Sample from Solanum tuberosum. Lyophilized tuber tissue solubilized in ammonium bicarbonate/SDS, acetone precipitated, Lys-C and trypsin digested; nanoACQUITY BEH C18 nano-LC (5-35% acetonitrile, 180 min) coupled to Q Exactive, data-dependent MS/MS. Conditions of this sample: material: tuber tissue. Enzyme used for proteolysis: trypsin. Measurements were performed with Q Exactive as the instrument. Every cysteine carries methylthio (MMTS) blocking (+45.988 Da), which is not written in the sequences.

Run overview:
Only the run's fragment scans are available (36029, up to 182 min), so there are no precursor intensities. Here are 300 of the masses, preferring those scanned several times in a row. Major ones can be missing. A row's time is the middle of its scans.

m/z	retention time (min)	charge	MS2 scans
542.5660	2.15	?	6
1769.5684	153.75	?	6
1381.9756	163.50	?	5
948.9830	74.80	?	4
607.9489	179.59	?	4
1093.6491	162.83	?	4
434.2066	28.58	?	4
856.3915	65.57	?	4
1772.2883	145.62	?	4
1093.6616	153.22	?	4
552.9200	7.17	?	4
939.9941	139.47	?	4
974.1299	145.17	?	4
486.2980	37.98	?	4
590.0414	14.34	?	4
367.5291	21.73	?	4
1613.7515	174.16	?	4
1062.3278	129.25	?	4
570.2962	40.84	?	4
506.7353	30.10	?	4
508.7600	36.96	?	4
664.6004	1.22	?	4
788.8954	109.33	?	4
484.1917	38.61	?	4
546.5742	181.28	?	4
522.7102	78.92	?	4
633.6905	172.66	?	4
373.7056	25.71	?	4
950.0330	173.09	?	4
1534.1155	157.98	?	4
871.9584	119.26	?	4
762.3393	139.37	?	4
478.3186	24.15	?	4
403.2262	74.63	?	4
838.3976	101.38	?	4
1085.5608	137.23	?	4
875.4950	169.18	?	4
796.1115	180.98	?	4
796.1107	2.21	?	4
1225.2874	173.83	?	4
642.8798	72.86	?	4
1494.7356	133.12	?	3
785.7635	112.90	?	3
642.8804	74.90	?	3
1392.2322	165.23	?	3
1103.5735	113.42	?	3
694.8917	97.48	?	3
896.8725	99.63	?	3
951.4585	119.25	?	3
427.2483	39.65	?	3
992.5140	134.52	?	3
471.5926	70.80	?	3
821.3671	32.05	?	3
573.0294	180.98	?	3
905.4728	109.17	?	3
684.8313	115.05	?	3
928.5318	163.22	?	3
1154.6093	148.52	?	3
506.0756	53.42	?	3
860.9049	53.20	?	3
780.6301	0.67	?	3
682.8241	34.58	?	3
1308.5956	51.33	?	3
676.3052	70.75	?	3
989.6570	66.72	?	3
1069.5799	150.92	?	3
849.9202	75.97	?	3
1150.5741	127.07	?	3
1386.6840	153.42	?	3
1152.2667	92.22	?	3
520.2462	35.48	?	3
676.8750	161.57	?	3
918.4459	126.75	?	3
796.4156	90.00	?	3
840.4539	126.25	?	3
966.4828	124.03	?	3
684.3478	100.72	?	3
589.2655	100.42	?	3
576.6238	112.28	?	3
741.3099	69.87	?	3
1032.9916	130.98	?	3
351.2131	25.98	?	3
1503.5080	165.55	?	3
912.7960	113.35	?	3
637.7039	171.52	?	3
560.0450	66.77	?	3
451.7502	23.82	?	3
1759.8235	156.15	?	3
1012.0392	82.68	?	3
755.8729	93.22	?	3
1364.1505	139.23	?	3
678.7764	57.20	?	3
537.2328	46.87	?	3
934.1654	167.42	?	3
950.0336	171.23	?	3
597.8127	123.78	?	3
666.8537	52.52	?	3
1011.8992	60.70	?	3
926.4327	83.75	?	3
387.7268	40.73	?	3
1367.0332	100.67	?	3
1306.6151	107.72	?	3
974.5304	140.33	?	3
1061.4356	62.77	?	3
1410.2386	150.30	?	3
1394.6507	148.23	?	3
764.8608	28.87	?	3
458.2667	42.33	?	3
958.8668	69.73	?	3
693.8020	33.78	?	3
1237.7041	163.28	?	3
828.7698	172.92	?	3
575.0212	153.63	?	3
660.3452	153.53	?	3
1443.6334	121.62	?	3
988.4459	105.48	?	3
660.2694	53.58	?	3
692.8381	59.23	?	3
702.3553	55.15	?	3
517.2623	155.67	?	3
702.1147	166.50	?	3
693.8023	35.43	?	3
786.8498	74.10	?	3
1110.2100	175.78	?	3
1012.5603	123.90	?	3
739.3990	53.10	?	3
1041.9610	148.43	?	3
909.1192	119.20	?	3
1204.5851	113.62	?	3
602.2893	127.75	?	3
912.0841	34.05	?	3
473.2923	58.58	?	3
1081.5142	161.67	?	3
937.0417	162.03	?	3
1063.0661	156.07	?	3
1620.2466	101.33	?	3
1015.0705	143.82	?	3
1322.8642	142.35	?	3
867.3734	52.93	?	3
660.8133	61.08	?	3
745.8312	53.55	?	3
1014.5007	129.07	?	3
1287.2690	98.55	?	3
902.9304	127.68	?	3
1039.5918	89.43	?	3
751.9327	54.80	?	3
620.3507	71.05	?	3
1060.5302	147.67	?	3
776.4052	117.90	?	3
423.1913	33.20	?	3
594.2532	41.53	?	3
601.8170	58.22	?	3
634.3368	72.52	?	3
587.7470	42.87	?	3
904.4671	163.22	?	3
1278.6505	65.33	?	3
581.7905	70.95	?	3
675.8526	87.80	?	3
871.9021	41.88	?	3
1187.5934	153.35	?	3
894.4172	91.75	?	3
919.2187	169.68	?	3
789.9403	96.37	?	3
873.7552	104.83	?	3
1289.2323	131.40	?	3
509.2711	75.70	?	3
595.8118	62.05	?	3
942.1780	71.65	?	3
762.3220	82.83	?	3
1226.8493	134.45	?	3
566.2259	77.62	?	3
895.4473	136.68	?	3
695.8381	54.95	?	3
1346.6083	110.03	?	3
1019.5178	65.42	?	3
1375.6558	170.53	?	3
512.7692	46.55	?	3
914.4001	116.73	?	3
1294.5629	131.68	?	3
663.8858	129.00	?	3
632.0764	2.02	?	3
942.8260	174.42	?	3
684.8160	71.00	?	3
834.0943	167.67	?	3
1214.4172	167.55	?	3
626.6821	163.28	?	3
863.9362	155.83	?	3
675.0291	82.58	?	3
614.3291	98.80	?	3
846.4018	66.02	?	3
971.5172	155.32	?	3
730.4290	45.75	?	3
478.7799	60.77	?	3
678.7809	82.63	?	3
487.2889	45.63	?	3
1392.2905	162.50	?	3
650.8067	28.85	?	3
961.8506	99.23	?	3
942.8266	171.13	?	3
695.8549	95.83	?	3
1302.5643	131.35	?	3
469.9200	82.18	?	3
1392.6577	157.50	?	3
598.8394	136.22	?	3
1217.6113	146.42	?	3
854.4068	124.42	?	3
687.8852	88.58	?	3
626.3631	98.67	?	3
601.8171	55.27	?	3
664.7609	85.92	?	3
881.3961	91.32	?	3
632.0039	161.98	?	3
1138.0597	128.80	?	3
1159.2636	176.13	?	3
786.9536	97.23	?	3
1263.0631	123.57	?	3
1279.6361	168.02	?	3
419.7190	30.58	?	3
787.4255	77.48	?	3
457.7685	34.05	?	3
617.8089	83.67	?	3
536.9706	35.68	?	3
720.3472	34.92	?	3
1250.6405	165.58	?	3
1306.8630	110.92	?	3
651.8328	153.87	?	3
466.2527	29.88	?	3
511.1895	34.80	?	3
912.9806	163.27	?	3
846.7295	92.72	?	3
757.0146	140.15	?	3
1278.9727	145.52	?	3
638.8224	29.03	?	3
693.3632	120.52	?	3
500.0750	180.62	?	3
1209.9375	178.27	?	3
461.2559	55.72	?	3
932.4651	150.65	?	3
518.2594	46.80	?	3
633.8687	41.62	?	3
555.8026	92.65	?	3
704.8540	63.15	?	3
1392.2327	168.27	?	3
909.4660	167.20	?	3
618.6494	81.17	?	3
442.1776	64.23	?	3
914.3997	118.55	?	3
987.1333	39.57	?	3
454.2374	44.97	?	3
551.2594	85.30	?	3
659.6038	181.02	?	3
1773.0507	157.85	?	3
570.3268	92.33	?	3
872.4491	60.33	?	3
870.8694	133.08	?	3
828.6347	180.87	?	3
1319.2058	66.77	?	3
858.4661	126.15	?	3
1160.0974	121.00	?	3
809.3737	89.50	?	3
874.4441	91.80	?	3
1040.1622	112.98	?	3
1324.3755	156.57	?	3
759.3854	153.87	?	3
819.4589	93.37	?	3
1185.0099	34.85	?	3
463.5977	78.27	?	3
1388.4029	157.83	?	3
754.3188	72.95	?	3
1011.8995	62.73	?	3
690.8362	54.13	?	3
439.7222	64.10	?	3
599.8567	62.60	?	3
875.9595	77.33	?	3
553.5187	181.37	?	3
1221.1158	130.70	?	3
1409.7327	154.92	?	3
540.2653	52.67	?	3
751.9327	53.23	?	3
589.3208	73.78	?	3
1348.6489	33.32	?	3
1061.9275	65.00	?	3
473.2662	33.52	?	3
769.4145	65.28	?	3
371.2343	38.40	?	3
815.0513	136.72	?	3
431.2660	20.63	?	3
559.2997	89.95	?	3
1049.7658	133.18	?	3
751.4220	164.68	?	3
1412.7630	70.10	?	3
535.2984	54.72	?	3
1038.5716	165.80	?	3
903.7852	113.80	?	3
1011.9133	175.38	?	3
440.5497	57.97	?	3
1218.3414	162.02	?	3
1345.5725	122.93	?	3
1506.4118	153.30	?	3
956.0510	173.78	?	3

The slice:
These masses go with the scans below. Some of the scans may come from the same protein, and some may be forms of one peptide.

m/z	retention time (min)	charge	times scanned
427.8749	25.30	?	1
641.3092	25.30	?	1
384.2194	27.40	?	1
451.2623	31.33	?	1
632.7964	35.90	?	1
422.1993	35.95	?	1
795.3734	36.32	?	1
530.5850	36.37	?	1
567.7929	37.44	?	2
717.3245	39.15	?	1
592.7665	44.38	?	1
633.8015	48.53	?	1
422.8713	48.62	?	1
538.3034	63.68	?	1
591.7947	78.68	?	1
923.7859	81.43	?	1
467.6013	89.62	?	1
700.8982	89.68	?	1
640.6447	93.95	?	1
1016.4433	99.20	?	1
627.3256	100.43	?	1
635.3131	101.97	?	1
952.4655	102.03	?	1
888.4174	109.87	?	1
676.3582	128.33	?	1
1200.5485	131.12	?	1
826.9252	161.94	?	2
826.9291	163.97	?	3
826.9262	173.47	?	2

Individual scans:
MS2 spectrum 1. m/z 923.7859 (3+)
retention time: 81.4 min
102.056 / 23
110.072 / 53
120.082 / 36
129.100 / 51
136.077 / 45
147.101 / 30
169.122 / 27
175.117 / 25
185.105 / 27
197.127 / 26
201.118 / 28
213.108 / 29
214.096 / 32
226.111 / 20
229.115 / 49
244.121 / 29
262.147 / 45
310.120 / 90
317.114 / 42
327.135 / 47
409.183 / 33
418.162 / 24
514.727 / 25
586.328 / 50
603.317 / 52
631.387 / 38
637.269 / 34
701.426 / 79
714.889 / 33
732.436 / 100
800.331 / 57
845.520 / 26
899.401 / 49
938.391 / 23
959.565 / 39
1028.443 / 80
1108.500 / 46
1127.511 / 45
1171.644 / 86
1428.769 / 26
Identified fragments: 631.387 -> y6, 732.436 -> y7 +T, 845.520 -> y8 +I, 959.565 -> y9 +N, 1171.644 -> y11 +PD, 586.328 -> y11++, 409.183 -> b4, 637.269 -> b6 +NN, 800.331 -> b7 +Y, 899.401 -> b8 +V, 1028.443 -> b9 +E, 514.727 -> b9++, 1127.511 -> b10 +V, 102.056 -> imm. E, 110.072 -> imm. H, 136.077 -> imm. Y
Peptide call: DGHVNNYVEVLDENPDNITSAAVRK [99%]
Source protein: a variant or close relative of Dual specificity protein phosphatase 4 (LOC102588091, M1CLX9)

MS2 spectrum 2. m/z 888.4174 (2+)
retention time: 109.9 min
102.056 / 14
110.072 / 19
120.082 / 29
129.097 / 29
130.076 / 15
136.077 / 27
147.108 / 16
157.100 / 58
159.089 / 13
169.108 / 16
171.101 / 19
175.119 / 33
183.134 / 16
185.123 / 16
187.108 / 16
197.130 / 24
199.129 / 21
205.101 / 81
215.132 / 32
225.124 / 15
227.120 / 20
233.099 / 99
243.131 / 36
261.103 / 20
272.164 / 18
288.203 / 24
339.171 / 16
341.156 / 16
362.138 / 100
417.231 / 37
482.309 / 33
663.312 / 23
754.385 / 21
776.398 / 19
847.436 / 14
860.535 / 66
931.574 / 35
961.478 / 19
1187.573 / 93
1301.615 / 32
Identified fragments: 175.119 -> y1 +R, 288.203 -> y2 +L, 663.312 -> y5 +MDE, 776.398 -> y6 +I, 847.436 -> y7 +A, 961.478 -> y8 +N, 1187.573 -> y10 +PE, 1301.615 -> y11 +N, 362.138 -> b3 +TME, 205.101 -> a2, 102.056 -> imm. E
Peptide call: TMEINPENAIMDELR [99%]
Source protein: Histidine kinase/HSP90-like ATPase domain-containing protein (KY290_011111, A0ABQ7VZP8)

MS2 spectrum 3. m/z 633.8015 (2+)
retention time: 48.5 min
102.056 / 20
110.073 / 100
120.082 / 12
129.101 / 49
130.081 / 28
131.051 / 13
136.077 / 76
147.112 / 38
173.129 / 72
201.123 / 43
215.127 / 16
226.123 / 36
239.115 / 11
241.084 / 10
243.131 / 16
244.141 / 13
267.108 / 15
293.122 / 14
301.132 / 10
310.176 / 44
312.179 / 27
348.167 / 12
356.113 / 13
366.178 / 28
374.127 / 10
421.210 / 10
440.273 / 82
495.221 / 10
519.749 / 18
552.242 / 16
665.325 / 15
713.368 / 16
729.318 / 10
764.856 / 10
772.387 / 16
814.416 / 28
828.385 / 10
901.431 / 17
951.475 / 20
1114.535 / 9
Identified fragments: 147.112 -> y1 +K, 310.176 -> y2 +Y, 772.387 -> y6, 901.431 -> y7 +E, 519.749 -> y8++ +H, 366.178 -> b3 +DLH, 495.221 -> b4 +E, 552.242 -> b5 +G, 665.325 -> b6 +I, 828.385 -> b7 +Y, 129.101 -> y1-H2O, 421.210 -> y3-H2O, 348.167 -> b3-H2O, 201.123 -> a2, 239.115 -> internal-HE-CO, 267.108 -> internal-HE, 102.056 -> imm. E, 110.073 -> imm. H, 136.077 -> imm. Y
Peptide call: DLHEGIYEYK [99%]
Source protein: Dual specificity protein phosphatase 4 (LOC102588091, M1CLX9)

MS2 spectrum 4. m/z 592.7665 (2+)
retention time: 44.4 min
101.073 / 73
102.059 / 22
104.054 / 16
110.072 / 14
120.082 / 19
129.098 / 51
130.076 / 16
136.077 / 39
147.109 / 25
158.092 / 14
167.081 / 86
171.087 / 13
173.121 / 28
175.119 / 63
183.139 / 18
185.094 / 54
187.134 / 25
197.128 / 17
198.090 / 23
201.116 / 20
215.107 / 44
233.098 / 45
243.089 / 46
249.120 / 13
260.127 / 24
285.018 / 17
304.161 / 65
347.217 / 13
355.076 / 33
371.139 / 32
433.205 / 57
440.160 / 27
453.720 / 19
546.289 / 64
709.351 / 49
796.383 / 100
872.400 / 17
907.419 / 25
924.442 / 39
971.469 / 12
Identified fragments: 175.119 -> y1 +R, 304.161 -> y2 +E, 433.205 -> y3 +E, 546.289 -> y4 +I, 709.351 -> y5 +Y, 796.383 -> y6 +S, 924.442 -> y7 +Q, 158.092 -> y1-NH3, 907.419 -> y7-NH3, 453.720 -> y7-H2O++, 371.139 -> b3-H2O, 233.098 -> a2, 104.054 -> imm. M, 136.077 -> imm. Y
Peptide call: EMQSYIEER [99%]
Source protein: Uncharacterized protein (KY290_028490, A0ABQ7UJX2)

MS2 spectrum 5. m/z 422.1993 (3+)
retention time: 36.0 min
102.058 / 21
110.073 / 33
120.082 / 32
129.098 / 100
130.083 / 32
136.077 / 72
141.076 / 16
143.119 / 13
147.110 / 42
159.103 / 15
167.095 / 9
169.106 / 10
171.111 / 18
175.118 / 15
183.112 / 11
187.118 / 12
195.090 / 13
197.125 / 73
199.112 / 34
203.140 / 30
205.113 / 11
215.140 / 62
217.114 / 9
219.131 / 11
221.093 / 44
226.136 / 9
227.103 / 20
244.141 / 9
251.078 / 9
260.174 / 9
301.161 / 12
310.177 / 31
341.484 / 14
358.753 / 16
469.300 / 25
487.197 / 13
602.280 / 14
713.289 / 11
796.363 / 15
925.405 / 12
Identified fragments: 310.177 -> y2 +YK, 602.280 -> y4 +YE, 796.363 -> y6 +GH, 925.405 -> y7 +E, 215.140 -> a2, 487.197 -> internal-EGHY, 713.289 -> internal-PEGHYE, 110.073 -> imm. H, 136.077 -> imm. Y
Peptide call: ELPEGHYEYK [90%]
Source protein: a variant or close relative of Dual specificity protein phosphatase 4 (LOC102588091, M1CLX9)

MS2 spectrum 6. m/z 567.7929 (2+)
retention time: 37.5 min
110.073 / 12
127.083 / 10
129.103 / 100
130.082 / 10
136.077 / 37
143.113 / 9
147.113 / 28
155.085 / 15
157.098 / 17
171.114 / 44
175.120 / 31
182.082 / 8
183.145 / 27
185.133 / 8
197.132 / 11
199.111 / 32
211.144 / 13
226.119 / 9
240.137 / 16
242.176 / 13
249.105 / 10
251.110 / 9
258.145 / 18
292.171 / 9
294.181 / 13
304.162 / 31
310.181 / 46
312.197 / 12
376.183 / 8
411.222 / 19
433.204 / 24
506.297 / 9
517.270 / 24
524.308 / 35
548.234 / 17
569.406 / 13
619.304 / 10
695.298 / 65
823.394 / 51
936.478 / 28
Identified fragments: 175.120 -> y1 +R, 304.162 -> y2 +E, 433.204 -> y3 +E, 548.234 -> y4 +D, 695.298 -> y5 +F, 823.394 -> y6 +K, 936.478 -> y7 +L, 517.270 -> y8++ +P, 199.111 -> b2 +TP, 312.197 -> b3 +L, 294.181 -> b5++ +KF, 171.114 -> a2, 211.144 -> internal-PL
Peptide call: TPLKFDEER [99%]
Source protein: Dual specificity protein phosphatase 4 (LOC102588091, M1CLX9)

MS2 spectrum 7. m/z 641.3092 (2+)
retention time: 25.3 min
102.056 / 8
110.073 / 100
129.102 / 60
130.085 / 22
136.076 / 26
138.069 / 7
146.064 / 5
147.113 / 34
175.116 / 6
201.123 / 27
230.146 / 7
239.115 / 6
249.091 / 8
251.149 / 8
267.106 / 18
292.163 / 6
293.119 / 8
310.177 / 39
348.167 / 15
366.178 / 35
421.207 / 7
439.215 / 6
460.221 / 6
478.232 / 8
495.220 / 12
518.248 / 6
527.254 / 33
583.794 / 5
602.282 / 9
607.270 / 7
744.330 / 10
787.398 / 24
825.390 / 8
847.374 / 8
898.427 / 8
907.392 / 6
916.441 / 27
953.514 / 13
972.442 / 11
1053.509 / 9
Identified fragments: 147.113 -> y1 +K, 310.177 -> y2 +Y, 439.215 -> y3 +E, 602.282 -> y4 +Y, 787.398 -> y6 +GK, 916.441 -> y7 +E, 1053.509 -> y8 +H, 527.254 -> y8++, 583.794 -> y9++ +L, 366.178 -> b3 +DLH, 495.220 -> b4 +E, 972.442 -> b8, 129.102 -> y1-H2O, 130.085 -> y1-NH3, 292.163 -> y2-H2O, 421.207 -> y3-H2O, 898.427 -> y7-H2O, 518.248 -> y8-H2O++, 348.167 -> b3-H2O, 825.390 -> b7-H2O, 201.123 -> a2, 239.115 -> internal-HE-CO, 251.149 -> internal-LH, 267.106 -> internal-HE, 478.232 -> internal-EGKY, 102.056 -> imm. E, 110.073 -> imm. H, 136.076 -> imm. Y
Peptide call: DLHEGKYEYK [99%]
Source protein: a variant or close relative of Dual specificity protein phosphatase 4 (LOC102588091, M1CLX9)

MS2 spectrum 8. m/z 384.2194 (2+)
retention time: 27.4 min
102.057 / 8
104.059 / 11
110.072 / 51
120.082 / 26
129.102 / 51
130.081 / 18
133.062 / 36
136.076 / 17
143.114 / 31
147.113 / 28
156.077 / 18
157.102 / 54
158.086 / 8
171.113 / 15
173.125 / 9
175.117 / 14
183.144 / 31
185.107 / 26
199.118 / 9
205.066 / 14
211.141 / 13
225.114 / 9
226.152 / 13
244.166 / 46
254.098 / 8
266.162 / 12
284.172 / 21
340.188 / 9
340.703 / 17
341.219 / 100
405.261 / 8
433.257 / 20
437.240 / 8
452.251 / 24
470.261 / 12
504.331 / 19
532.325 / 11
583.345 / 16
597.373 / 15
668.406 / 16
Identified fragments: 147.113 -> y1 +K, 244.166 -> y2 +P, 341.219 -> y3 +P, 470.261 -> y4 +E, 583.345 -> y5 +I, 340.703 -> y6++ +P, 129.102 -> y1-H2O, 452.251 -> y4-H2O, 340.188 -> internal-PIE, 437.240 -> internal-PIEP
Peptide call: SPIEPPK [99%]
Source protein: ERD15 (LOC102602203, M1ACH7)

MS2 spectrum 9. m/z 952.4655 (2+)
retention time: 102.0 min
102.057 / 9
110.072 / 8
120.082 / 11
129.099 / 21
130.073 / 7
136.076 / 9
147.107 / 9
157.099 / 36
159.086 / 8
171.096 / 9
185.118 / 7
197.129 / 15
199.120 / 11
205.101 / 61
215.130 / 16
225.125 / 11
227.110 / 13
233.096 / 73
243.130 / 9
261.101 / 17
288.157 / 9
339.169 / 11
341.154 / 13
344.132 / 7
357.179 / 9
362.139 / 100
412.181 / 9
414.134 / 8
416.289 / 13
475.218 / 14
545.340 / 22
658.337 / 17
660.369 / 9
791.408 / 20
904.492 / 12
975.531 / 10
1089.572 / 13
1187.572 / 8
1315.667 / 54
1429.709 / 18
Compared with scan 2, this peptide measures about 128.10 Da heavier. Recurring here: scan 2's b3. Moved by the same mass: that scan's y5 to 791.408 (y6 here), y6 to 904.492 (y7 here), y7 to 975.531 (y8 here), y8 to 1089.572 (y9 here), y10 to 1315.667 (y11 here).
Identified fragments: 545.340 -> y4, 660.369 -> y5 +D, 791.408 -> y6 +M, 904.492 -> y7 +I, 975.531 -> y8 +A, 1089.572 -> y9 +N, 1315.667 -> y11 +PE, 658.337 -> y11++, 1429.709 -> y12 +N, 233.096 -> b2 +TM, 362.139 -> b3 +E, 475.218 -> b4 +I, 205.101 -> a2, 339.169 -> internal-EIN-H2O, 357.179 -> internal-EIN, 412.181 -> internal-PENA
Peptide call: TMEINPENAIMDELRK [99%]
Source protein: Histidine kinase/HSP90-like ATPase domain-containing protein (KY290_011111, A0ABQ7VZP8)

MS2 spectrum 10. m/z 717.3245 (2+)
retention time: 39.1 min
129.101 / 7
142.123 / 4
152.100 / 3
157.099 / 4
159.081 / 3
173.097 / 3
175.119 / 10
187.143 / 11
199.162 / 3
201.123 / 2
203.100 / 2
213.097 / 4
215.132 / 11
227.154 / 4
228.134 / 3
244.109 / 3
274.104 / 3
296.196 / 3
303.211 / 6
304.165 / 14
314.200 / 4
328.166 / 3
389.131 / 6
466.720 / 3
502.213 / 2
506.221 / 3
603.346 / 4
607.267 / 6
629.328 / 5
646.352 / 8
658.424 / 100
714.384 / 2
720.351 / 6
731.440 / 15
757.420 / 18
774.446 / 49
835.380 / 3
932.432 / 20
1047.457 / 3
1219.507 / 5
Identified fragments: 175.119 -> y1 +R, 304.165 -> y2 +E, 506.221 -> y4 +SD, 607.267 -> y5 +T, 720.351 -> y6 +L, 835.380 -> y7 +D, 932.432 -> y8 +P, 466.720 -> y8++, 1047.457 -> y9 +D, 1219.507 -> y11 +GD, 502.213 -> b5, 187.143 -> a2, 274.104 -> internal-TGD, 389.131 -> internal-TGDD
Peptide call: LTGDDPDLTSDER [99%]
Source protein: Dual specificity protein phosphatase 4 (LOC102588091, M1CLX9)

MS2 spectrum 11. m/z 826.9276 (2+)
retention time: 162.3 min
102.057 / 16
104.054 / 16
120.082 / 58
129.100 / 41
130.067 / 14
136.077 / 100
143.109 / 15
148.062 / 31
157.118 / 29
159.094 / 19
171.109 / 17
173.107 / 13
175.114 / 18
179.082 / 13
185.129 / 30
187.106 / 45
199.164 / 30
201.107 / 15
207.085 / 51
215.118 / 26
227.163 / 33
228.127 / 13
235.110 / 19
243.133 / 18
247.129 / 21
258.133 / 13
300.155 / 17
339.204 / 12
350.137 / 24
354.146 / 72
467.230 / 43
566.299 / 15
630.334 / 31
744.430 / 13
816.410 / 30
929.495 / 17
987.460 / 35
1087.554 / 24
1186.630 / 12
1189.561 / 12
Identified fragments: 148.062 -> y1 +E, 247.129 -> y2 +V, 744.430 -> b6, 350.137 -> internal-YAD, 120.082 -> imm. F, 136.077 -> imm. Y
Peptide call: LIIEQFLEAYADVE [55%]
Source protein: Dual specificity protein phosphatase 4 (LOC102588091, M1CLX9), if the peptide is right

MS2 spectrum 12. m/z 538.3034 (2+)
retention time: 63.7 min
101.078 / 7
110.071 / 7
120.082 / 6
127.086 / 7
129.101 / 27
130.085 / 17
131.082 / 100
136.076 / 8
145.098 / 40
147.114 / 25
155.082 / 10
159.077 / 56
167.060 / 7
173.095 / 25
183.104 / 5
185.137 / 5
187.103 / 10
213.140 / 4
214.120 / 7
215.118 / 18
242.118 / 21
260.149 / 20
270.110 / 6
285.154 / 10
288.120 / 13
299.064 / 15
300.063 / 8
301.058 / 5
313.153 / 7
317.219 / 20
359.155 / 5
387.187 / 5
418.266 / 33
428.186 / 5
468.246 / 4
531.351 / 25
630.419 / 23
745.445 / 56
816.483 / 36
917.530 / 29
Identified fragments: 147.114 -> y1 +K, 317.219 -> y3 +GL, 418.266 -> y4 +T, 531.351 -> y5 +L, 630.419 -> y6 +V, 745.445 -> y7 +D, 816.483 -> y8 +A, 917.530 -> y9 +T, 159.077 -> b2 +SA, 129.101 -> y1-H2O, 130.085 -> y1-NH3, 313.153 -> b4-H2O, 131.082 -> a2, 270.110 -> internal-TAD-H2O, 288.120 -> internal-TAD, 359.155 -> internal-ATAD, 387.187 -> internal-TADV
Peptide call: SATADVLTGLK [99%]
Source protein: Dual specificity protein phosphatase 4 (LOC102588091, M1CLX9)

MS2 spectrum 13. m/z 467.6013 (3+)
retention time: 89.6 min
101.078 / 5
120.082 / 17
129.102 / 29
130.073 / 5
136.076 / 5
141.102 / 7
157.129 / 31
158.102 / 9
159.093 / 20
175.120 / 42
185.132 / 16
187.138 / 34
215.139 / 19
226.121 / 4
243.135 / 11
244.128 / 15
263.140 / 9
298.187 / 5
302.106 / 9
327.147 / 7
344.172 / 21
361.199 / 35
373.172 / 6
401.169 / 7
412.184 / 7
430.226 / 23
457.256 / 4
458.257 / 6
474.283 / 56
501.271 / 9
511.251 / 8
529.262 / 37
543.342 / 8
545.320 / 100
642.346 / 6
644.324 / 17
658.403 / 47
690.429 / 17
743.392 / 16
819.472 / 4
Identified fragments: 175.120 -> y1 +R, 361.199 -> y2 +W, 474.283 -> y3 +L, 545.320 -> y4 +A, 658.403 -> y5 +L, 215.139 -> b2 +TI, 458.257 -> b4 +KD, 644.324 -> b6 +EG, 743.392 -> b7 +V, 344.172 -> y2-NH3, 457.256 -> y3-NH3, 244.128 -> internal-KD, 373.172 -> internal-KDE, 401.169 -> internal-DEGV, 159.093 -> imm. W
Peptide call: TIKDEGVLALWR [99%]
Source protein: ADP,ATP carrier protein (KY290_032834, A0ABQ7UEV2)

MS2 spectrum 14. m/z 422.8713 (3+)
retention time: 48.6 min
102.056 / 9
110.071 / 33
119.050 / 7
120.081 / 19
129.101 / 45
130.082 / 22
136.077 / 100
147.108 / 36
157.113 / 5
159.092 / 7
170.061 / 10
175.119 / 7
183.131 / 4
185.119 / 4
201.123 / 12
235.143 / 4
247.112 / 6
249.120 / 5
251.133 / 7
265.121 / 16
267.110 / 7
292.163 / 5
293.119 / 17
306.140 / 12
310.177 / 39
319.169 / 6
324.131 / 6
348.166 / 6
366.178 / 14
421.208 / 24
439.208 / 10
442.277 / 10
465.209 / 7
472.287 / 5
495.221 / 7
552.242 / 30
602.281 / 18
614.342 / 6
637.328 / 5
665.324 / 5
The same neutral mass as scan 3, at another charge and at about the same time. Recurring here: scan 3's b3, b4, b5, b6 and y2.
Identified fragments: 310.177 -> y2 +YK, 602.281 -> y4 +YE, 366.178 -> b3 +DLH, 495.221 -> b4 +E, 552.242 -> b5 +G, 665.324 -> b6 +I, 129.101 -> y1-H2O, 421.208 -> y3-H2O, 348.166 -> b3-H2O, 201.123 -> a2, 637.328 -> a6, 267.110 -> internal-HE, 324.131 -> internal-HEG, 102.056 -> imm. E, 110.071 -> imm. H, 136.077 -> imm. Y
Peptide call: DLHEGIYEYK [98%]
Source protein: Dual specificity protein phosphatase 4 (LOC102588091, M1CLX9)

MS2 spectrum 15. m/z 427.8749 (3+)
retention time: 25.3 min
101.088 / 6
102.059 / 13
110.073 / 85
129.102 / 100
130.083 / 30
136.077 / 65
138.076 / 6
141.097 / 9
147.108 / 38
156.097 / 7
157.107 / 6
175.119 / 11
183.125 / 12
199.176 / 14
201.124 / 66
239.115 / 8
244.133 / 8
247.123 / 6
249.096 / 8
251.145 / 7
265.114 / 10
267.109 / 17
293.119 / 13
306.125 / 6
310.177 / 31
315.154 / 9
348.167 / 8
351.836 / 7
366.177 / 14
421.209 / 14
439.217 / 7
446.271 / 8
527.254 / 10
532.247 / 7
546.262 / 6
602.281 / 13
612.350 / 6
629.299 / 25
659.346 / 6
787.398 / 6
Same neutral mass as scan 7, at another charge and at about the same time. Recurring here: that scan's b3, y2, y3, y4, y6 and y8++.
Identified fragments: 310.177 -> y2 +YK, 439.217 -> y3 +E, 602.281 -> y4 +Y, 787.398 -> y6 +GK, 527.254 -> y8++ +HE, 351.836 -> y8+++, 366.177 -> b3 +DLH, 129.102 -> y1-H2O, 421.209 -> y3-H2O, 348.167 -> b3-H2O, 201.124 -> a2, 239.115 -> internal-HE-CO, 267.109 -> internal-HE, 110.073 -> imm. H, 136.077 -> imm. Y
Peptide call: DLHEGKYEYK [99%]
Source protein: a variant or close relative of Dual specificity protein phosphatase 4 (LOC102588091, M1CLX9)

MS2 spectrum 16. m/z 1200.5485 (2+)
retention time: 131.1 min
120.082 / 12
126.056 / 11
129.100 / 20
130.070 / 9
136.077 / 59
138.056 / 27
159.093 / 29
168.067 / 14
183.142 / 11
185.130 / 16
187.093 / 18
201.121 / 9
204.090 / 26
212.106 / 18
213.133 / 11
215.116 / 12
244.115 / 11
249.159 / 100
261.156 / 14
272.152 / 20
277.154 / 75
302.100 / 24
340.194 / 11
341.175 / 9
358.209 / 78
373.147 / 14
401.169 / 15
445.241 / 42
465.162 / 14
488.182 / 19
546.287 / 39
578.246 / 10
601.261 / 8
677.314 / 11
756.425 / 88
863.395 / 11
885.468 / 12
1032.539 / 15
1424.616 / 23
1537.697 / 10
Identified fragments: 261.156 -> y2 +NK, 358.209 -> y3 +P, 445.241 -> y4 +S, 546.287 -> y5 +T, 756.425 -> y7 +PI, 885.468 -> y8 +E, 1032.539 -> y9 +F, 1424.616 -> y12 +CNE, 1537.697 -> y13 +I, 277.154 -> b2 +YI, 677.314 -> b6, 863.395 -> b7 +W, 249.159 -> a2, 302.100 -> internal-DGE, 401.169 -> internal-VDGE, 120.082 -> imm. F, 136.077 -> imm. Y, 159.093 -> imm. W
Peptide call: YIVDGEWICNEFEPITSPNK [99%]
Source protein: Dual specificity protein phosphatase 4 (LOC102588091, M1CLX9)

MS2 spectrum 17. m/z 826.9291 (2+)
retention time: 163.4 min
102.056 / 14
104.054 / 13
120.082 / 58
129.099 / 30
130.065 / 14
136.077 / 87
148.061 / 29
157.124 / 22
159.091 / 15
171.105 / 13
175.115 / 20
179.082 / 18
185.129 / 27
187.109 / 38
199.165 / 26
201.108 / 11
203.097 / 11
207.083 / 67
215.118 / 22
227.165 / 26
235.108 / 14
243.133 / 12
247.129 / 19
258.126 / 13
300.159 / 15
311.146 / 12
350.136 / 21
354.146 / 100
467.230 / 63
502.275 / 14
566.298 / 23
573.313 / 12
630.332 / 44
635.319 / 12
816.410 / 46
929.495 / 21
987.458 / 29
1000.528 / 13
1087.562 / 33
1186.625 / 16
Identified fragments: 148.061 -> y1 +E, 247.129 -> y2 +V, 102.056 -> imm. E, 120.082 -> imm. F, 136.077 -> imm. Y
Peptide call: LIIEQFLEAYADVE [35%]
Source protein: Dual specificity protein phosphatase 4 (LOC102588091, M1CLX9), if the peptide is right

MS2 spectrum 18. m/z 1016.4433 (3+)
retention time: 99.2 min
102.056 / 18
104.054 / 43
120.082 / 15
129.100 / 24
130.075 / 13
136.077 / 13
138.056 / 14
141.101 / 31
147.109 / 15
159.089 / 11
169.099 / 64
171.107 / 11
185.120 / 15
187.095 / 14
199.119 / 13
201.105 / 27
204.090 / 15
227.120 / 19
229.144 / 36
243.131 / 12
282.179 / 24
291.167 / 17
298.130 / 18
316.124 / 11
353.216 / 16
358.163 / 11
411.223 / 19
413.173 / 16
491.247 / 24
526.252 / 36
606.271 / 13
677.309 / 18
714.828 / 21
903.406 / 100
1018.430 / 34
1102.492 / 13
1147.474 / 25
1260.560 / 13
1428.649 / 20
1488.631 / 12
Identified fragments: 291.167 -> y3 +GSK, 491.247 -> y5 +AE, 606.271 -> y6 +D, 677.309 -> y7 +A, 903.406 -> y9 +PE, 1018.430 -> y10 +D, 1147.474 -> y11 +E, 1260.560 -> y12 +L, 1428.649 -> y14 +PA, 714.828 -> y14++, 1102.492 -> b11, 1488.631 -> b15, 353.216 -> b4-H2O, 282.179 -> internal-PAL, 358.163 -> internal-IDE, 411.223 -> internal-PALE, 526.252 -> internal-PALED, 102.056 -> imm. E, 104.054 -> imm. M
Peptide call: LGLSIDEDSGDAEADMPALEDPEADAEGSK [90%]
Source protein: Histidine kinase/HSP90-like ATPase domain-containing protein (KY290_011111, A0ABQ7VZP8)

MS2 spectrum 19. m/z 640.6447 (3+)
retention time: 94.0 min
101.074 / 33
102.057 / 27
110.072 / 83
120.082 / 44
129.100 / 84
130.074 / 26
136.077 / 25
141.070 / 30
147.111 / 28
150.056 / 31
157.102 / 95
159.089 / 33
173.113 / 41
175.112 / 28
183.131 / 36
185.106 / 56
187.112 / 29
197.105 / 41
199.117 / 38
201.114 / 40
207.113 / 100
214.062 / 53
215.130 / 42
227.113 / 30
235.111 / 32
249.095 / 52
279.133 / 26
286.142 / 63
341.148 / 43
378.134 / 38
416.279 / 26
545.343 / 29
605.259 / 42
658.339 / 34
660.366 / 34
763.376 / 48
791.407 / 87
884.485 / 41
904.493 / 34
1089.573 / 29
Against scan 9, the neutral mass is about 16.00 Da heavier. Shared peaks include that scan's y4, y5, y6, y7, y9 and y11++. Shifted by that mass: that scan's b2 to 249.095, b3 to 378.134.
Identified fragments: 147.111 -> y1 +K, 545.343 -> y4 +ELR, 660.366 -> y5 +D, 791.407 -> y6 +M, 904.493 -> y7 +I, 1089.573 -> y9 +NA, 658.339 -> y11++ +PE, 249.095 -> b2 +TM[Oxidation], 378.134 -> b3 +E, 605.259 -> b5 +IN, 341.148 -> internal-NPE
Peptide call: TM[Oxidation]EINPENAIMDELRK [99%]
Source protein: Histidine kinase/HSP90-like ATPase domain-containing protein (KY290_011111, A0ABQ7VZP8)

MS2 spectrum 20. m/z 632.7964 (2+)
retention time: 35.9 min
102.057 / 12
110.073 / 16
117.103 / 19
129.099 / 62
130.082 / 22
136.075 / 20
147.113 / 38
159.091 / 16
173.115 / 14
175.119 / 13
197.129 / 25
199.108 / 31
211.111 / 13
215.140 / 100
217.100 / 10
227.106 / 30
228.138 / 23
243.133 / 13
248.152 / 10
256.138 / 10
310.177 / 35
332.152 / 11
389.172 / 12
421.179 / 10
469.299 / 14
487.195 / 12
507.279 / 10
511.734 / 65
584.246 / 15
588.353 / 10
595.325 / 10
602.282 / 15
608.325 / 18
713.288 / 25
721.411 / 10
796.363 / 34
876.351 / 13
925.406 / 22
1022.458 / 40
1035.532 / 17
The same neutral mass as scan 5, at another charge and at about the same time. The peaks in common include scan 5's y2, y4, y6 and y7.
Identified fragments: 147.113 -> y1 +K, 310.177 -> y2 +Y, 602.282 -> y4 +YE, 796.363 -> y6 +GH, 925.406 -> y7 +E, 1022.458 -> y8 +P, 511.734 -> y8++, 243.133 -> b2 +EL, 102.057 -> a1, 215.140 -> a2, 487.195 -> internal-EGHY, 584.246 -> internal-PEGHY, 713.288 -> internal-PEGHYE, 110.073 -> imm. H, 136.075 -> imm. Y
Peptide call: ELPEGHYEYK [99%]
Source protein: a variant or close relative of Dual specificity protein phosphatase 4 (LOC102588091, M1CLX9)
Another precursor seems to contribute: VQENALTGTTTK, 2+, precursor 631.83. Ions: 507.279 -> y5, 608.325 -> y6, 721.411 -> y7, 1035.532 -> y10

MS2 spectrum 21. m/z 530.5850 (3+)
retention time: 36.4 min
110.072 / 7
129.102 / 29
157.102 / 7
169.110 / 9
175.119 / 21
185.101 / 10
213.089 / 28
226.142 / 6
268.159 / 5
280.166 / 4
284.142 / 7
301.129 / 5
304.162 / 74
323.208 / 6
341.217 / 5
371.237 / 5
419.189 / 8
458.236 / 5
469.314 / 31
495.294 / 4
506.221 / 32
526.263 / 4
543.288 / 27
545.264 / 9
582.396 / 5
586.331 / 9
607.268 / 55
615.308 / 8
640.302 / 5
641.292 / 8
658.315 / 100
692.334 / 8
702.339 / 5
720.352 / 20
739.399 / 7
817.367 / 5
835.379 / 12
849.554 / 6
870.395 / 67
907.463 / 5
Compared with scan 10, this peptide measures about 156.10 Da heavier. Shared peaks include scan 10's y1, y2, y4, y5, y6 and y7. Shifted by that mass: that scan's b5 to 658.315 (b6 here).
Identified fragments: 175.119 -> y1 +R, 304.162 -> y2 +E, 419.189 -> y3 +D, 506.221 -> y4 +S, 607.268 -> y5 +T, 720.352 -> y6 +L, 835.379 -> y7 +D, 371.237 -> b3 +RLT, 543.288 -> b5 +GD, 658.315 -> b6 +D, 870.395 -> b8 +PD, 702.339 -> y6-H2O, 817.367 -> y7-H2O, 526.263 -> b5-NH3, 640.302 -> b6-H2O, 641.292 -> b6-NH3
Peptide call: RLTGDDPDLTSDER [99%]
Source protein: Dual specificity protein phosphatase 4 (LOC102588091, M1CLX9)
Another precursor seems to contribute: KTPVSPEPAVIPPKK, 3+, precursor 529.99. Ions: 469.314 -> y4, 582.396 -> y5, 739.399 -> b7, 849.554 -> y8

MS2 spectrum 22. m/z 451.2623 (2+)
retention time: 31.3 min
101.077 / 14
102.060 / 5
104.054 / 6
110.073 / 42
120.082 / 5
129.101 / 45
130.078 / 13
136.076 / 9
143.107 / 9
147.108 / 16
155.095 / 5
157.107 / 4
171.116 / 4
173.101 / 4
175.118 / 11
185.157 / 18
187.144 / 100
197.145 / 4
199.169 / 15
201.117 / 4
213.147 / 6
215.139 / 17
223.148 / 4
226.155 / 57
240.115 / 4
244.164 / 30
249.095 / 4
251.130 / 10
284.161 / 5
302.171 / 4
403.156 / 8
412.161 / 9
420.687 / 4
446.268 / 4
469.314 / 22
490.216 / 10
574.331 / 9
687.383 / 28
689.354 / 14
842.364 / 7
Identified fragments: 244.164 -> y2 +PK, 469.314 -> y4 +PK, 687.383 -> y6 +SM, 215.139 -> b2 +TL, 302.171 -> b3 +S, 226.155 -> y2-H2O, 284.161 -> b3-H2O, 187.144 -> a2, 104.054 -> imm. M
Peptide call: TLSMPKPK [95%]
Source protein: ERD15 (LOC102602203, M1ACH7)

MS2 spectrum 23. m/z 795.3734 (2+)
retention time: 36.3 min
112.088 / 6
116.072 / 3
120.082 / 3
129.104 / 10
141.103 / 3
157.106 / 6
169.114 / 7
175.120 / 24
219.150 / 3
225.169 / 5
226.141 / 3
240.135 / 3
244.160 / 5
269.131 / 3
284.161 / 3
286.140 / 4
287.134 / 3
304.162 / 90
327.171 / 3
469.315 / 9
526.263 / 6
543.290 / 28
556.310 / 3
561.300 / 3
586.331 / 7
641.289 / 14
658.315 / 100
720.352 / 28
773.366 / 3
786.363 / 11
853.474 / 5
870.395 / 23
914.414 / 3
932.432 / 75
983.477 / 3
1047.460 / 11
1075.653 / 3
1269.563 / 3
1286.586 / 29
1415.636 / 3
The same neutral mass as scan 21, at another charge and at about the same time. Shared peaks include scan 21's b5, b6, b8, y1, y2 and y6.
Identified fragments: 175.120 -> y1 +R, 304.162 -> y2 +E, 720.352 -> y6, 932.432 -> y8 +PD, 1047.460 -> y9 +D, 543.290 -> b5, 658.315 -> b6 +D, 870.395 -> b8 +PD, 983.477 -> b9 +L, 1286.586 -> b12 +TSD, 1415.636 -> b13 +E, 287.134 -> y2-NH3, 914.414 -> y8-H2O, 526.263 -> b5-NH3, 641.289 -> b6-NH3, 1269.563 -> b12-NH3, 786.363 -> precursor-H2O++, 112.088 -> imm. R-NH3
Peptide call: RLTGDDPDLTSDER [90%]
Source protein: Dual specificity protein phosphatase 4 (LOC102588091, M1CLX9)

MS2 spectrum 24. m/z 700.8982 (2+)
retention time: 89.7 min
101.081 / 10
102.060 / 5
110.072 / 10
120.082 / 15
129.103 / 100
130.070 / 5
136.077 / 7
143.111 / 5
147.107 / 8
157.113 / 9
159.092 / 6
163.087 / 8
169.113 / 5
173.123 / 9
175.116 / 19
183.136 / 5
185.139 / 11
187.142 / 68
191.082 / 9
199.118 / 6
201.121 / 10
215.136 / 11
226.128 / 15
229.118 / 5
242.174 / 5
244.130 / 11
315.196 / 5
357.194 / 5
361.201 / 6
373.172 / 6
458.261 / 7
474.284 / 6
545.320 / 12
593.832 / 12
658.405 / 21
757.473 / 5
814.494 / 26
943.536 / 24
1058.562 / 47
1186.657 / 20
The same neutral mass as scan 13, in a different charge state and at about the same time. Shared peaks include that scan's b2, b4, y2, y3, y4 and y5.
Identified fragments: 361.201 -> y2 +WR, 474.284 -> y3 +L, 545.320 -> y4 +A, 658.405 -> y5 +L, 757.473 -> y6 +V, 814.494 -> y7 +G, 943.536 -> y8 +E, 1058.562 -> y9 +D, 1186.657 -> y10 +K, 593.832 -> y10++, 215.136 -> b2 +TI, 458.261 -> b4 +KD, 187.142 -> a2, 244.130 -> internal-KD, 373.172 -> internal-KDE, 159.092 -> imm. W
Peptide call: TIKDEGVLALWR [99%]
Source protein: ADP,ATP carrier protein (KY290_032834, A0ABQ7UEV2)

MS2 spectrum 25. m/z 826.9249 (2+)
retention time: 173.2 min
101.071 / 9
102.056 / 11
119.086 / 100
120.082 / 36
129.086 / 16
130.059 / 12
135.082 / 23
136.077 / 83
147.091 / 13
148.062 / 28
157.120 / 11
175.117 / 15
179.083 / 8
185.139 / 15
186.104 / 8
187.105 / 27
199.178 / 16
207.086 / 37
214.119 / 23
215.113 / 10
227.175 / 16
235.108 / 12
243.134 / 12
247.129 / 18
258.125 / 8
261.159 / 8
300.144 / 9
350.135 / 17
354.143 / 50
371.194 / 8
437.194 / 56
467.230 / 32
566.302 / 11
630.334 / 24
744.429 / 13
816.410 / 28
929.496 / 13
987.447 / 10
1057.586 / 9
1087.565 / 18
Identified fragments: 148.062 -> y1 +E, 247.129 -> y2 +V, 227.175 -> b2 +LI, 744.429 -> b6, 1057.586 -> b9 +LEA, 199.178 -> a2, 350.135 -> internal-YAD, 371.194 -> internal-IEQ, 101.071 -> imm. Q, 102.056 -> imm. E, 120.082 -> imm. F, 136.077 -> imm. Y
Peptide call: LIIEQFLEAYADVE [80%]
Source protein: Dual specificity protein phosphatase 4 (LOC102588091, M1CLX9), if the peptide is right

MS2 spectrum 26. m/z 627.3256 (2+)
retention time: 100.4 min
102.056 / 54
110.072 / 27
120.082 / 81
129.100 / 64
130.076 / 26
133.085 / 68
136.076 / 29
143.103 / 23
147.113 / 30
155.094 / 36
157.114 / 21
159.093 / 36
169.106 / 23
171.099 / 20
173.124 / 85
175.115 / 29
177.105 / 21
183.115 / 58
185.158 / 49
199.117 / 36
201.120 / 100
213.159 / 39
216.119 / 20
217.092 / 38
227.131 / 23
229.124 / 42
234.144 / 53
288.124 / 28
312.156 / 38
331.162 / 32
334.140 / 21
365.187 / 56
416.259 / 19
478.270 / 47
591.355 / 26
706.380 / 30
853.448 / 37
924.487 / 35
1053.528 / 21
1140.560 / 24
Identified fragments: 147.113 -> y1 +K, 234.144 -> y2 +S, 365.187 -> y3 +M, 478.270 -> y4 +L, 591.355 -> y5 +L, 706.380 -> y6 +D, 853.448 -> y7 +F, 924.487 -> y8 +A, 1053.528 -> y9 +E, 1140.560 -> y10 +S, 183.115 -> b2-H2O, 312.156 -> b3-H2O, 334.140 -> internal-AFD, 102.056 -> imm. E, 120.082 -> imm. F
Peptide call: LSEAFDLLMSK [99%]
Source protein: Dual specificity protein phosphatase 4 (LOC102588091, M1CLX9)

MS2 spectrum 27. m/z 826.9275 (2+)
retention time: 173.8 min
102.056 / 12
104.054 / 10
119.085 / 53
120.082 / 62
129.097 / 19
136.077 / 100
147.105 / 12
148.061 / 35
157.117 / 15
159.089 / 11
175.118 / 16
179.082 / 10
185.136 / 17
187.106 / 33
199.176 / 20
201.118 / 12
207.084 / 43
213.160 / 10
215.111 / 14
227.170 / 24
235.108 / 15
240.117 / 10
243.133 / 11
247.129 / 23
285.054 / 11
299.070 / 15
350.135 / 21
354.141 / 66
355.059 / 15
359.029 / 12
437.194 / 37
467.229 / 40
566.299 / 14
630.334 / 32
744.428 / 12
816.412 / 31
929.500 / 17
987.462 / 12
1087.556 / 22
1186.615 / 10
Identified fragments: 148.061 -> y1 +E, 247.129 -> y2 +V, 744.428 -> b6, 350.135 -> internal-YAD, 102.056 -> imm. E, 120.082 -> imm. F, 136.077 -> imm. Y
Peptide call: LIIEQFLEAYADVE [60%]
Source protein: Dual specificity protein phosphatase 4 (LOC102588091, M1CLX9), if the peptide is right

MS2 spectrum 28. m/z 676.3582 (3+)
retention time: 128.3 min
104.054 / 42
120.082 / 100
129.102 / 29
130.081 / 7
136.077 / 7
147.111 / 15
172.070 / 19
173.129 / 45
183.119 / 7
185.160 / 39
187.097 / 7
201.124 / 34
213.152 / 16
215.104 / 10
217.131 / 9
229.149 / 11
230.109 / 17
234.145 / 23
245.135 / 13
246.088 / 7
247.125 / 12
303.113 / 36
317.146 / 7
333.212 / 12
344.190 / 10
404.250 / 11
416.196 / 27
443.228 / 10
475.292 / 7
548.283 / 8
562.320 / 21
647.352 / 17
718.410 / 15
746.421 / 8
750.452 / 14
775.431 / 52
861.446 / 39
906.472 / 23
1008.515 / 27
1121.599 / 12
Identified fragments: 147.111 -> y1 +K, 234.145 -> y2 +S, 333.212 -> y3 +V, 404.250 -> y4 +A, 475.292 -> y5 +A, 562.320 -> y6 +S, 718.410 -> y8 +GV, 775.431 -> y9 +G, 906.472 -> y10 +M, 548.283 -> b5, 647.352 -> b6 +V, 746.421 -> b7 +V, 861.446 -> b8 +D, 1008.515 -> b9 +F, 1121.599 -> b10 +L, 129.102 -> y1-H2O, 215.104 -> internal-VD, 104.054 -> imm. M, 120.082 -> imm. F
Peptide call: KANSFVVDFLMGGVSAAVSK [99%]
Source protein: ADP,ATP carrier protein (KY290_032834, A0ABQ7UEV2)

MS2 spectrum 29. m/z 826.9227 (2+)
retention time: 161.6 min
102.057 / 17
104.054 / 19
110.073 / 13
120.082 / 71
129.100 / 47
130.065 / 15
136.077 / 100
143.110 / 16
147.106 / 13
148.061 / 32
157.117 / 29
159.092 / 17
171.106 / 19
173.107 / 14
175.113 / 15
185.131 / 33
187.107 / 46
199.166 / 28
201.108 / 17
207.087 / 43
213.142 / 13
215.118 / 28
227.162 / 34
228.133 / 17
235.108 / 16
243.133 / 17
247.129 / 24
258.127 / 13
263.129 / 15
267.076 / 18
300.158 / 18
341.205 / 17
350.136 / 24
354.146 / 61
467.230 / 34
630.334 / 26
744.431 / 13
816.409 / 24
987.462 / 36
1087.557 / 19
Identified fragments: 148.061 -> y1 +E, 247.129 -> y2 +V, 744.431 -> b6, 350.136 -> internal-YAD, 120.082 -> imm. F, 136.077 -> imm. Y
Peptide call: LIIEQFLEAYADVE [60%]
Source protein: Dual specificity protein phosphatase 4 (LOC102588091, M1CLX9), if the peptide is right

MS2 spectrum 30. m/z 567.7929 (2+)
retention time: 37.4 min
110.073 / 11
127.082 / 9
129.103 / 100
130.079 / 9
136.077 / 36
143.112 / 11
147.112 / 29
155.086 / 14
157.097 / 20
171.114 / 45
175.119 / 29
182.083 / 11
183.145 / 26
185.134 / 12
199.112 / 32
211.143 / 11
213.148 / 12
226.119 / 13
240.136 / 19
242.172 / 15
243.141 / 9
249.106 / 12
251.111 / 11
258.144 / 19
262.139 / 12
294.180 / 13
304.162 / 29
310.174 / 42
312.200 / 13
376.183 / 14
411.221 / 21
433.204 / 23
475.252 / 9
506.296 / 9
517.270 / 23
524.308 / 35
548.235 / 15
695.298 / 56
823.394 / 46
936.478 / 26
Same precursor as scan 6 and at about the same time. The peaks in common include scan 6's y1, y2, y3, y4, y5, y6, y7 and y8++.
Identified fragments: 175.119 -> y1 +R, 304.162 -> y2 +E, 433.204 -> y3 +E, 548.235 -> y4 +D, 695.298 -> y5 +F, 823.394 -> y6 +K, 936.478 -> y7 +L, 517.270 -> y8++ +P, 294.180 -> b5++, 171.114 -> a2
Peptide call: TPLKFDEER [99%]
Source protein: Dual specificity protein phosphatase 4 (LOC102588091, M1CLX9)

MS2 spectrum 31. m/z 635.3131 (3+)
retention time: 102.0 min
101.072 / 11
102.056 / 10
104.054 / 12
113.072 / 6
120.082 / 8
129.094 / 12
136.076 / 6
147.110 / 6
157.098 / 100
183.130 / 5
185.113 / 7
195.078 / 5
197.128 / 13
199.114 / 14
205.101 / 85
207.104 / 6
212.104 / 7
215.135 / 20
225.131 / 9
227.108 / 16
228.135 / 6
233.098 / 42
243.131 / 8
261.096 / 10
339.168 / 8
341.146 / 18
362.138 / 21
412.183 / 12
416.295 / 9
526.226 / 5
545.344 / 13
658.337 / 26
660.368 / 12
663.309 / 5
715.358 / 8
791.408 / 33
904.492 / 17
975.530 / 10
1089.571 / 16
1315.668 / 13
The same neutral mass as scan 9, in a different charge state and at about the same time. The peaks in common include scan 9's y4, y5, y6, y7, y8, y9, y11 and y11++.
Identified fragments: 147.110 -> y1 +K, 416.295 -> y3 +LR, 545.344 -> y4 +E, 660.368 -> y5 +D, 791.408 -> y6 +M, 904.492 -> y7 +I, 975.530 -> y8 +A, 1089.571 -> y9 +N, 1315.668 -> y11 +PE, 658.337 -> y11++, 715.358 -> y12++ +N, 233.098 -> b2 +TM, 362.138 -> b3 +E, 205.101 -> a2, 212.104 -> internal-NP, 228.135 -> internal-IN, 341.146 -> internal-NPE, 412.183 -> internal-PENA, 102.056 -> imm. E, 104.054 -> imm. M
Peptide call: TMEINPENAIMDELRK [99%]
Source protein: Histidine kinase/HSP90-like ATPase domain-containing protein (KY290_011111, A0ABQ7VZP8)

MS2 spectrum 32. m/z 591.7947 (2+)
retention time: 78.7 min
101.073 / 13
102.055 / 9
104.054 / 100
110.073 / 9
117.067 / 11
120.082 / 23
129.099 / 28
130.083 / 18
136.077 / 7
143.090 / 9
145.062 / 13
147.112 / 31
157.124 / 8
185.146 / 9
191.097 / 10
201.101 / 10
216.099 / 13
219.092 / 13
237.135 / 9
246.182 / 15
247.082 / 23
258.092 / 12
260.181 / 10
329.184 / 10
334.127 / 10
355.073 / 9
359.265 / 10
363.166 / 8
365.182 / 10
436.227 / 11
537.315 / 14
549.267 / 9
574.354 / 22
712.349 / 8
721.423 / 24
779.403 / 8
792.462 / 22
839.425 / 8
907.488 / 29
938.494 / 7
Identified fragments: 147.112 -> y1 +K, 246.182 -> y2 +V, 359.265 -> y3 +I, 574.354 -> y5 +SQ, 721.423 -> y6 +F, 792.462 -> y7 +A, 907.488 -> y8 +D, 145.062 -> b2 +GS, 258.092 -> b3-H2O, 117.067 -> a2, 216.099 -> internal-SQ, 329.184 -> internal-SQI, 363.166 -> internal-FSQ, 104.054 -> imm. M, 120.082 -> imm. F
Peptide call: GSMDAFSQIVK [99%]
Source protein: ADP,ATP carrier protein (KY290_032834, A0ABQ7UEV2)

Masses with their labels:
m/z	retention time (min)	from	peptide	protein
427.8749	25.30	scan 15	DLHEGKYEYK	a variant or close relative of Dual specificity protein phosphatase 4 (M1CLX9)
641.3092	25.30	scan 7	DLHEGKYEYK	a variant or close relative of Dual specificity protein phosphatase 4 (M1CLX9)
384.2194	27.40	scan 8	SPIEPPK	ERD15 (M1ACH7)
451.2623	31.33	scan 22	TLSMPKPK	ERD15 (M1ACH7)
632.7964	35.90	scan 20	ELPEGHYEYK	a variant or close relative of Dual specificity protein phosphatase 4 (M1CLX9)
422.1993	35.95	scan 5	ELPEGHYEYK	a variant or close relative of Dual specificity protein phosphatase 4 (M1CLX9)
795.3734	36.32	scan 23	RLTGDDPDLTSDER	Dual specificity protein phosphatase 4 (M1CLX9)
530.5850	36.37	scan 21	RLTGDDPDLTSDER	Dual specificity protein phosphatase 4 (M1CLX9)
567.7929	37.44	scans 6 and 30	TPLKFDEER	Dual specificity protein phosphatase 4 (M1CLX9)
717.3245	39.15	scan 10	LTGDDPDLTSDER	Dual specificity protein phosphatase 4 (M1CLX9)
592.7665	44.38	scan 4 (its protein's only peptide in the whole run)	EMQSYIEER	Uncharacterized protein (A0ABQ7UJX2) (rests on one peptide)
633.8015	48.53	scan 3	DLHEGIYEYK	Dual specificity protein phosphatase 4 (M1CLX9)
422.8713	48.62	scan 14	DLHEGIYEYK	Dual specificity protein phosphatase 4 (M1CLX9)
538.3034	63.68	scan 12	SATADVLTGLK	Dual specificity protein phosphatase 4 (M1CLX9)
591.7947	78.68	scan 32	GSMDAFSQIVK	ADP,ATP carrier protein (A0ABQ7UEV2)
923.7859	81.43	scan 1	DGHVNNYVEVLDENPDNITSAAVRK	a variant or close relative of Dual specificity protein phosphatase 4 (M1CLX9)
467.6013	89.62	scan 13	TIKDEGVLALWR	ADP,ATP carrier protein (A0ABQ7UEV2)
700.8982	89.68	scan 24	TIKDEGVLALWR	ADP,ATP carrier protein (A0ABQ7UEV2)
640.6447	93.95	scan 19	TM[Oxidation]EINPENAIMDELRK	Histidine kinase/HSP90-like ATPase domain-containing protein (A0ABQ7VZP8)
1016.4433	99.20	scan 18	LGLSIDEDSGDAEADMPALEDPEADAEGSK	Histidine kinase/HSP90-like ATPase domain-containing protein (A0ABQ7VZP8)
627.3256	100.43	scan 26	LSEAFDLLMSK	Dual specificity protein phosphatase 4 (M1CLX9)
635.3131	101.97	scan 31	TMEINPENAIMDELRK	Histidine kinase/HSP90-like ATPase domain-containing protein (A0ABQ7VZP8)
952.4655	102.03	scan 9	TMEINPENAIMDELRK	Histidine kinase/HSP90-like ATPase domain-containing protein (A0ABQ7VZP8)
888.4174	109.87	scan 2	TMEINPENAIMDELR	Histidine kinase/HSP90-like ATPase domain-containing protein (A0ABQ7VZP8)
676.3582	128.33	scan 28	KANSFVVDFLMGGVSAAVSK	ADP,ATP carrier protein (A0ABQ7UEV2)
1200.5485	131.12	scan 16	YIVDGEWICNEFEPITSPNK	Dual specificity protein phosphatase 4 (M1CLX9)
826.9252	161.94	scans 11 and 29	LIIEQFLEAYADVE (uncertain)	Dual specificity protein phosphatase 4 (M1CLX9), if the peptide is right
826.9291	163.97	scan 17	LIIEQFLEAYADVE (only a guess)	Dual specificity protein phosphatase 4 (M1CLX9), if the peptide is right
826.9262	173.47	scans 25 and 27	LIIEQFLEAYADVE (uncertain)	Dual specificity protein phosphatase 4 (M1CLX9), if the peptide is right

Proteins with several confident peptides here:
- Scans 1, 3, 5, 6, 7, 10, 12, 14, 15, 16, 20, 21, 23, 26 and 30: 10 peptides of Dual specificity protein phosphatase 4 (LOC102588091, M1CLX9) or of its close relatives. Scans 11, 17, 25, 27 and 29 may belong here too.
- Scans 2, 9, 18, 19 and 31: 3 peptides of Histidine kinase/HSP90-like ATPase domain-containing protein (KY290_011111, A0ABQ7VZP8). These scans cover residues 604-619 and 665-694 of its 699 residues.
- Scans 8 and 22: 2 peptides of ERD15 (LOC102602203, M1ACH7). These scans cover residues 131-145 of its 167 residues.
- Scans 13, 24, 28 and 32: 3 peptides of ADP,ATP carrier protein (KY290_032834, A0ABQ7UEV2). These scans cover residues 600-619, 658-669 and 849-859 of its 905 residues.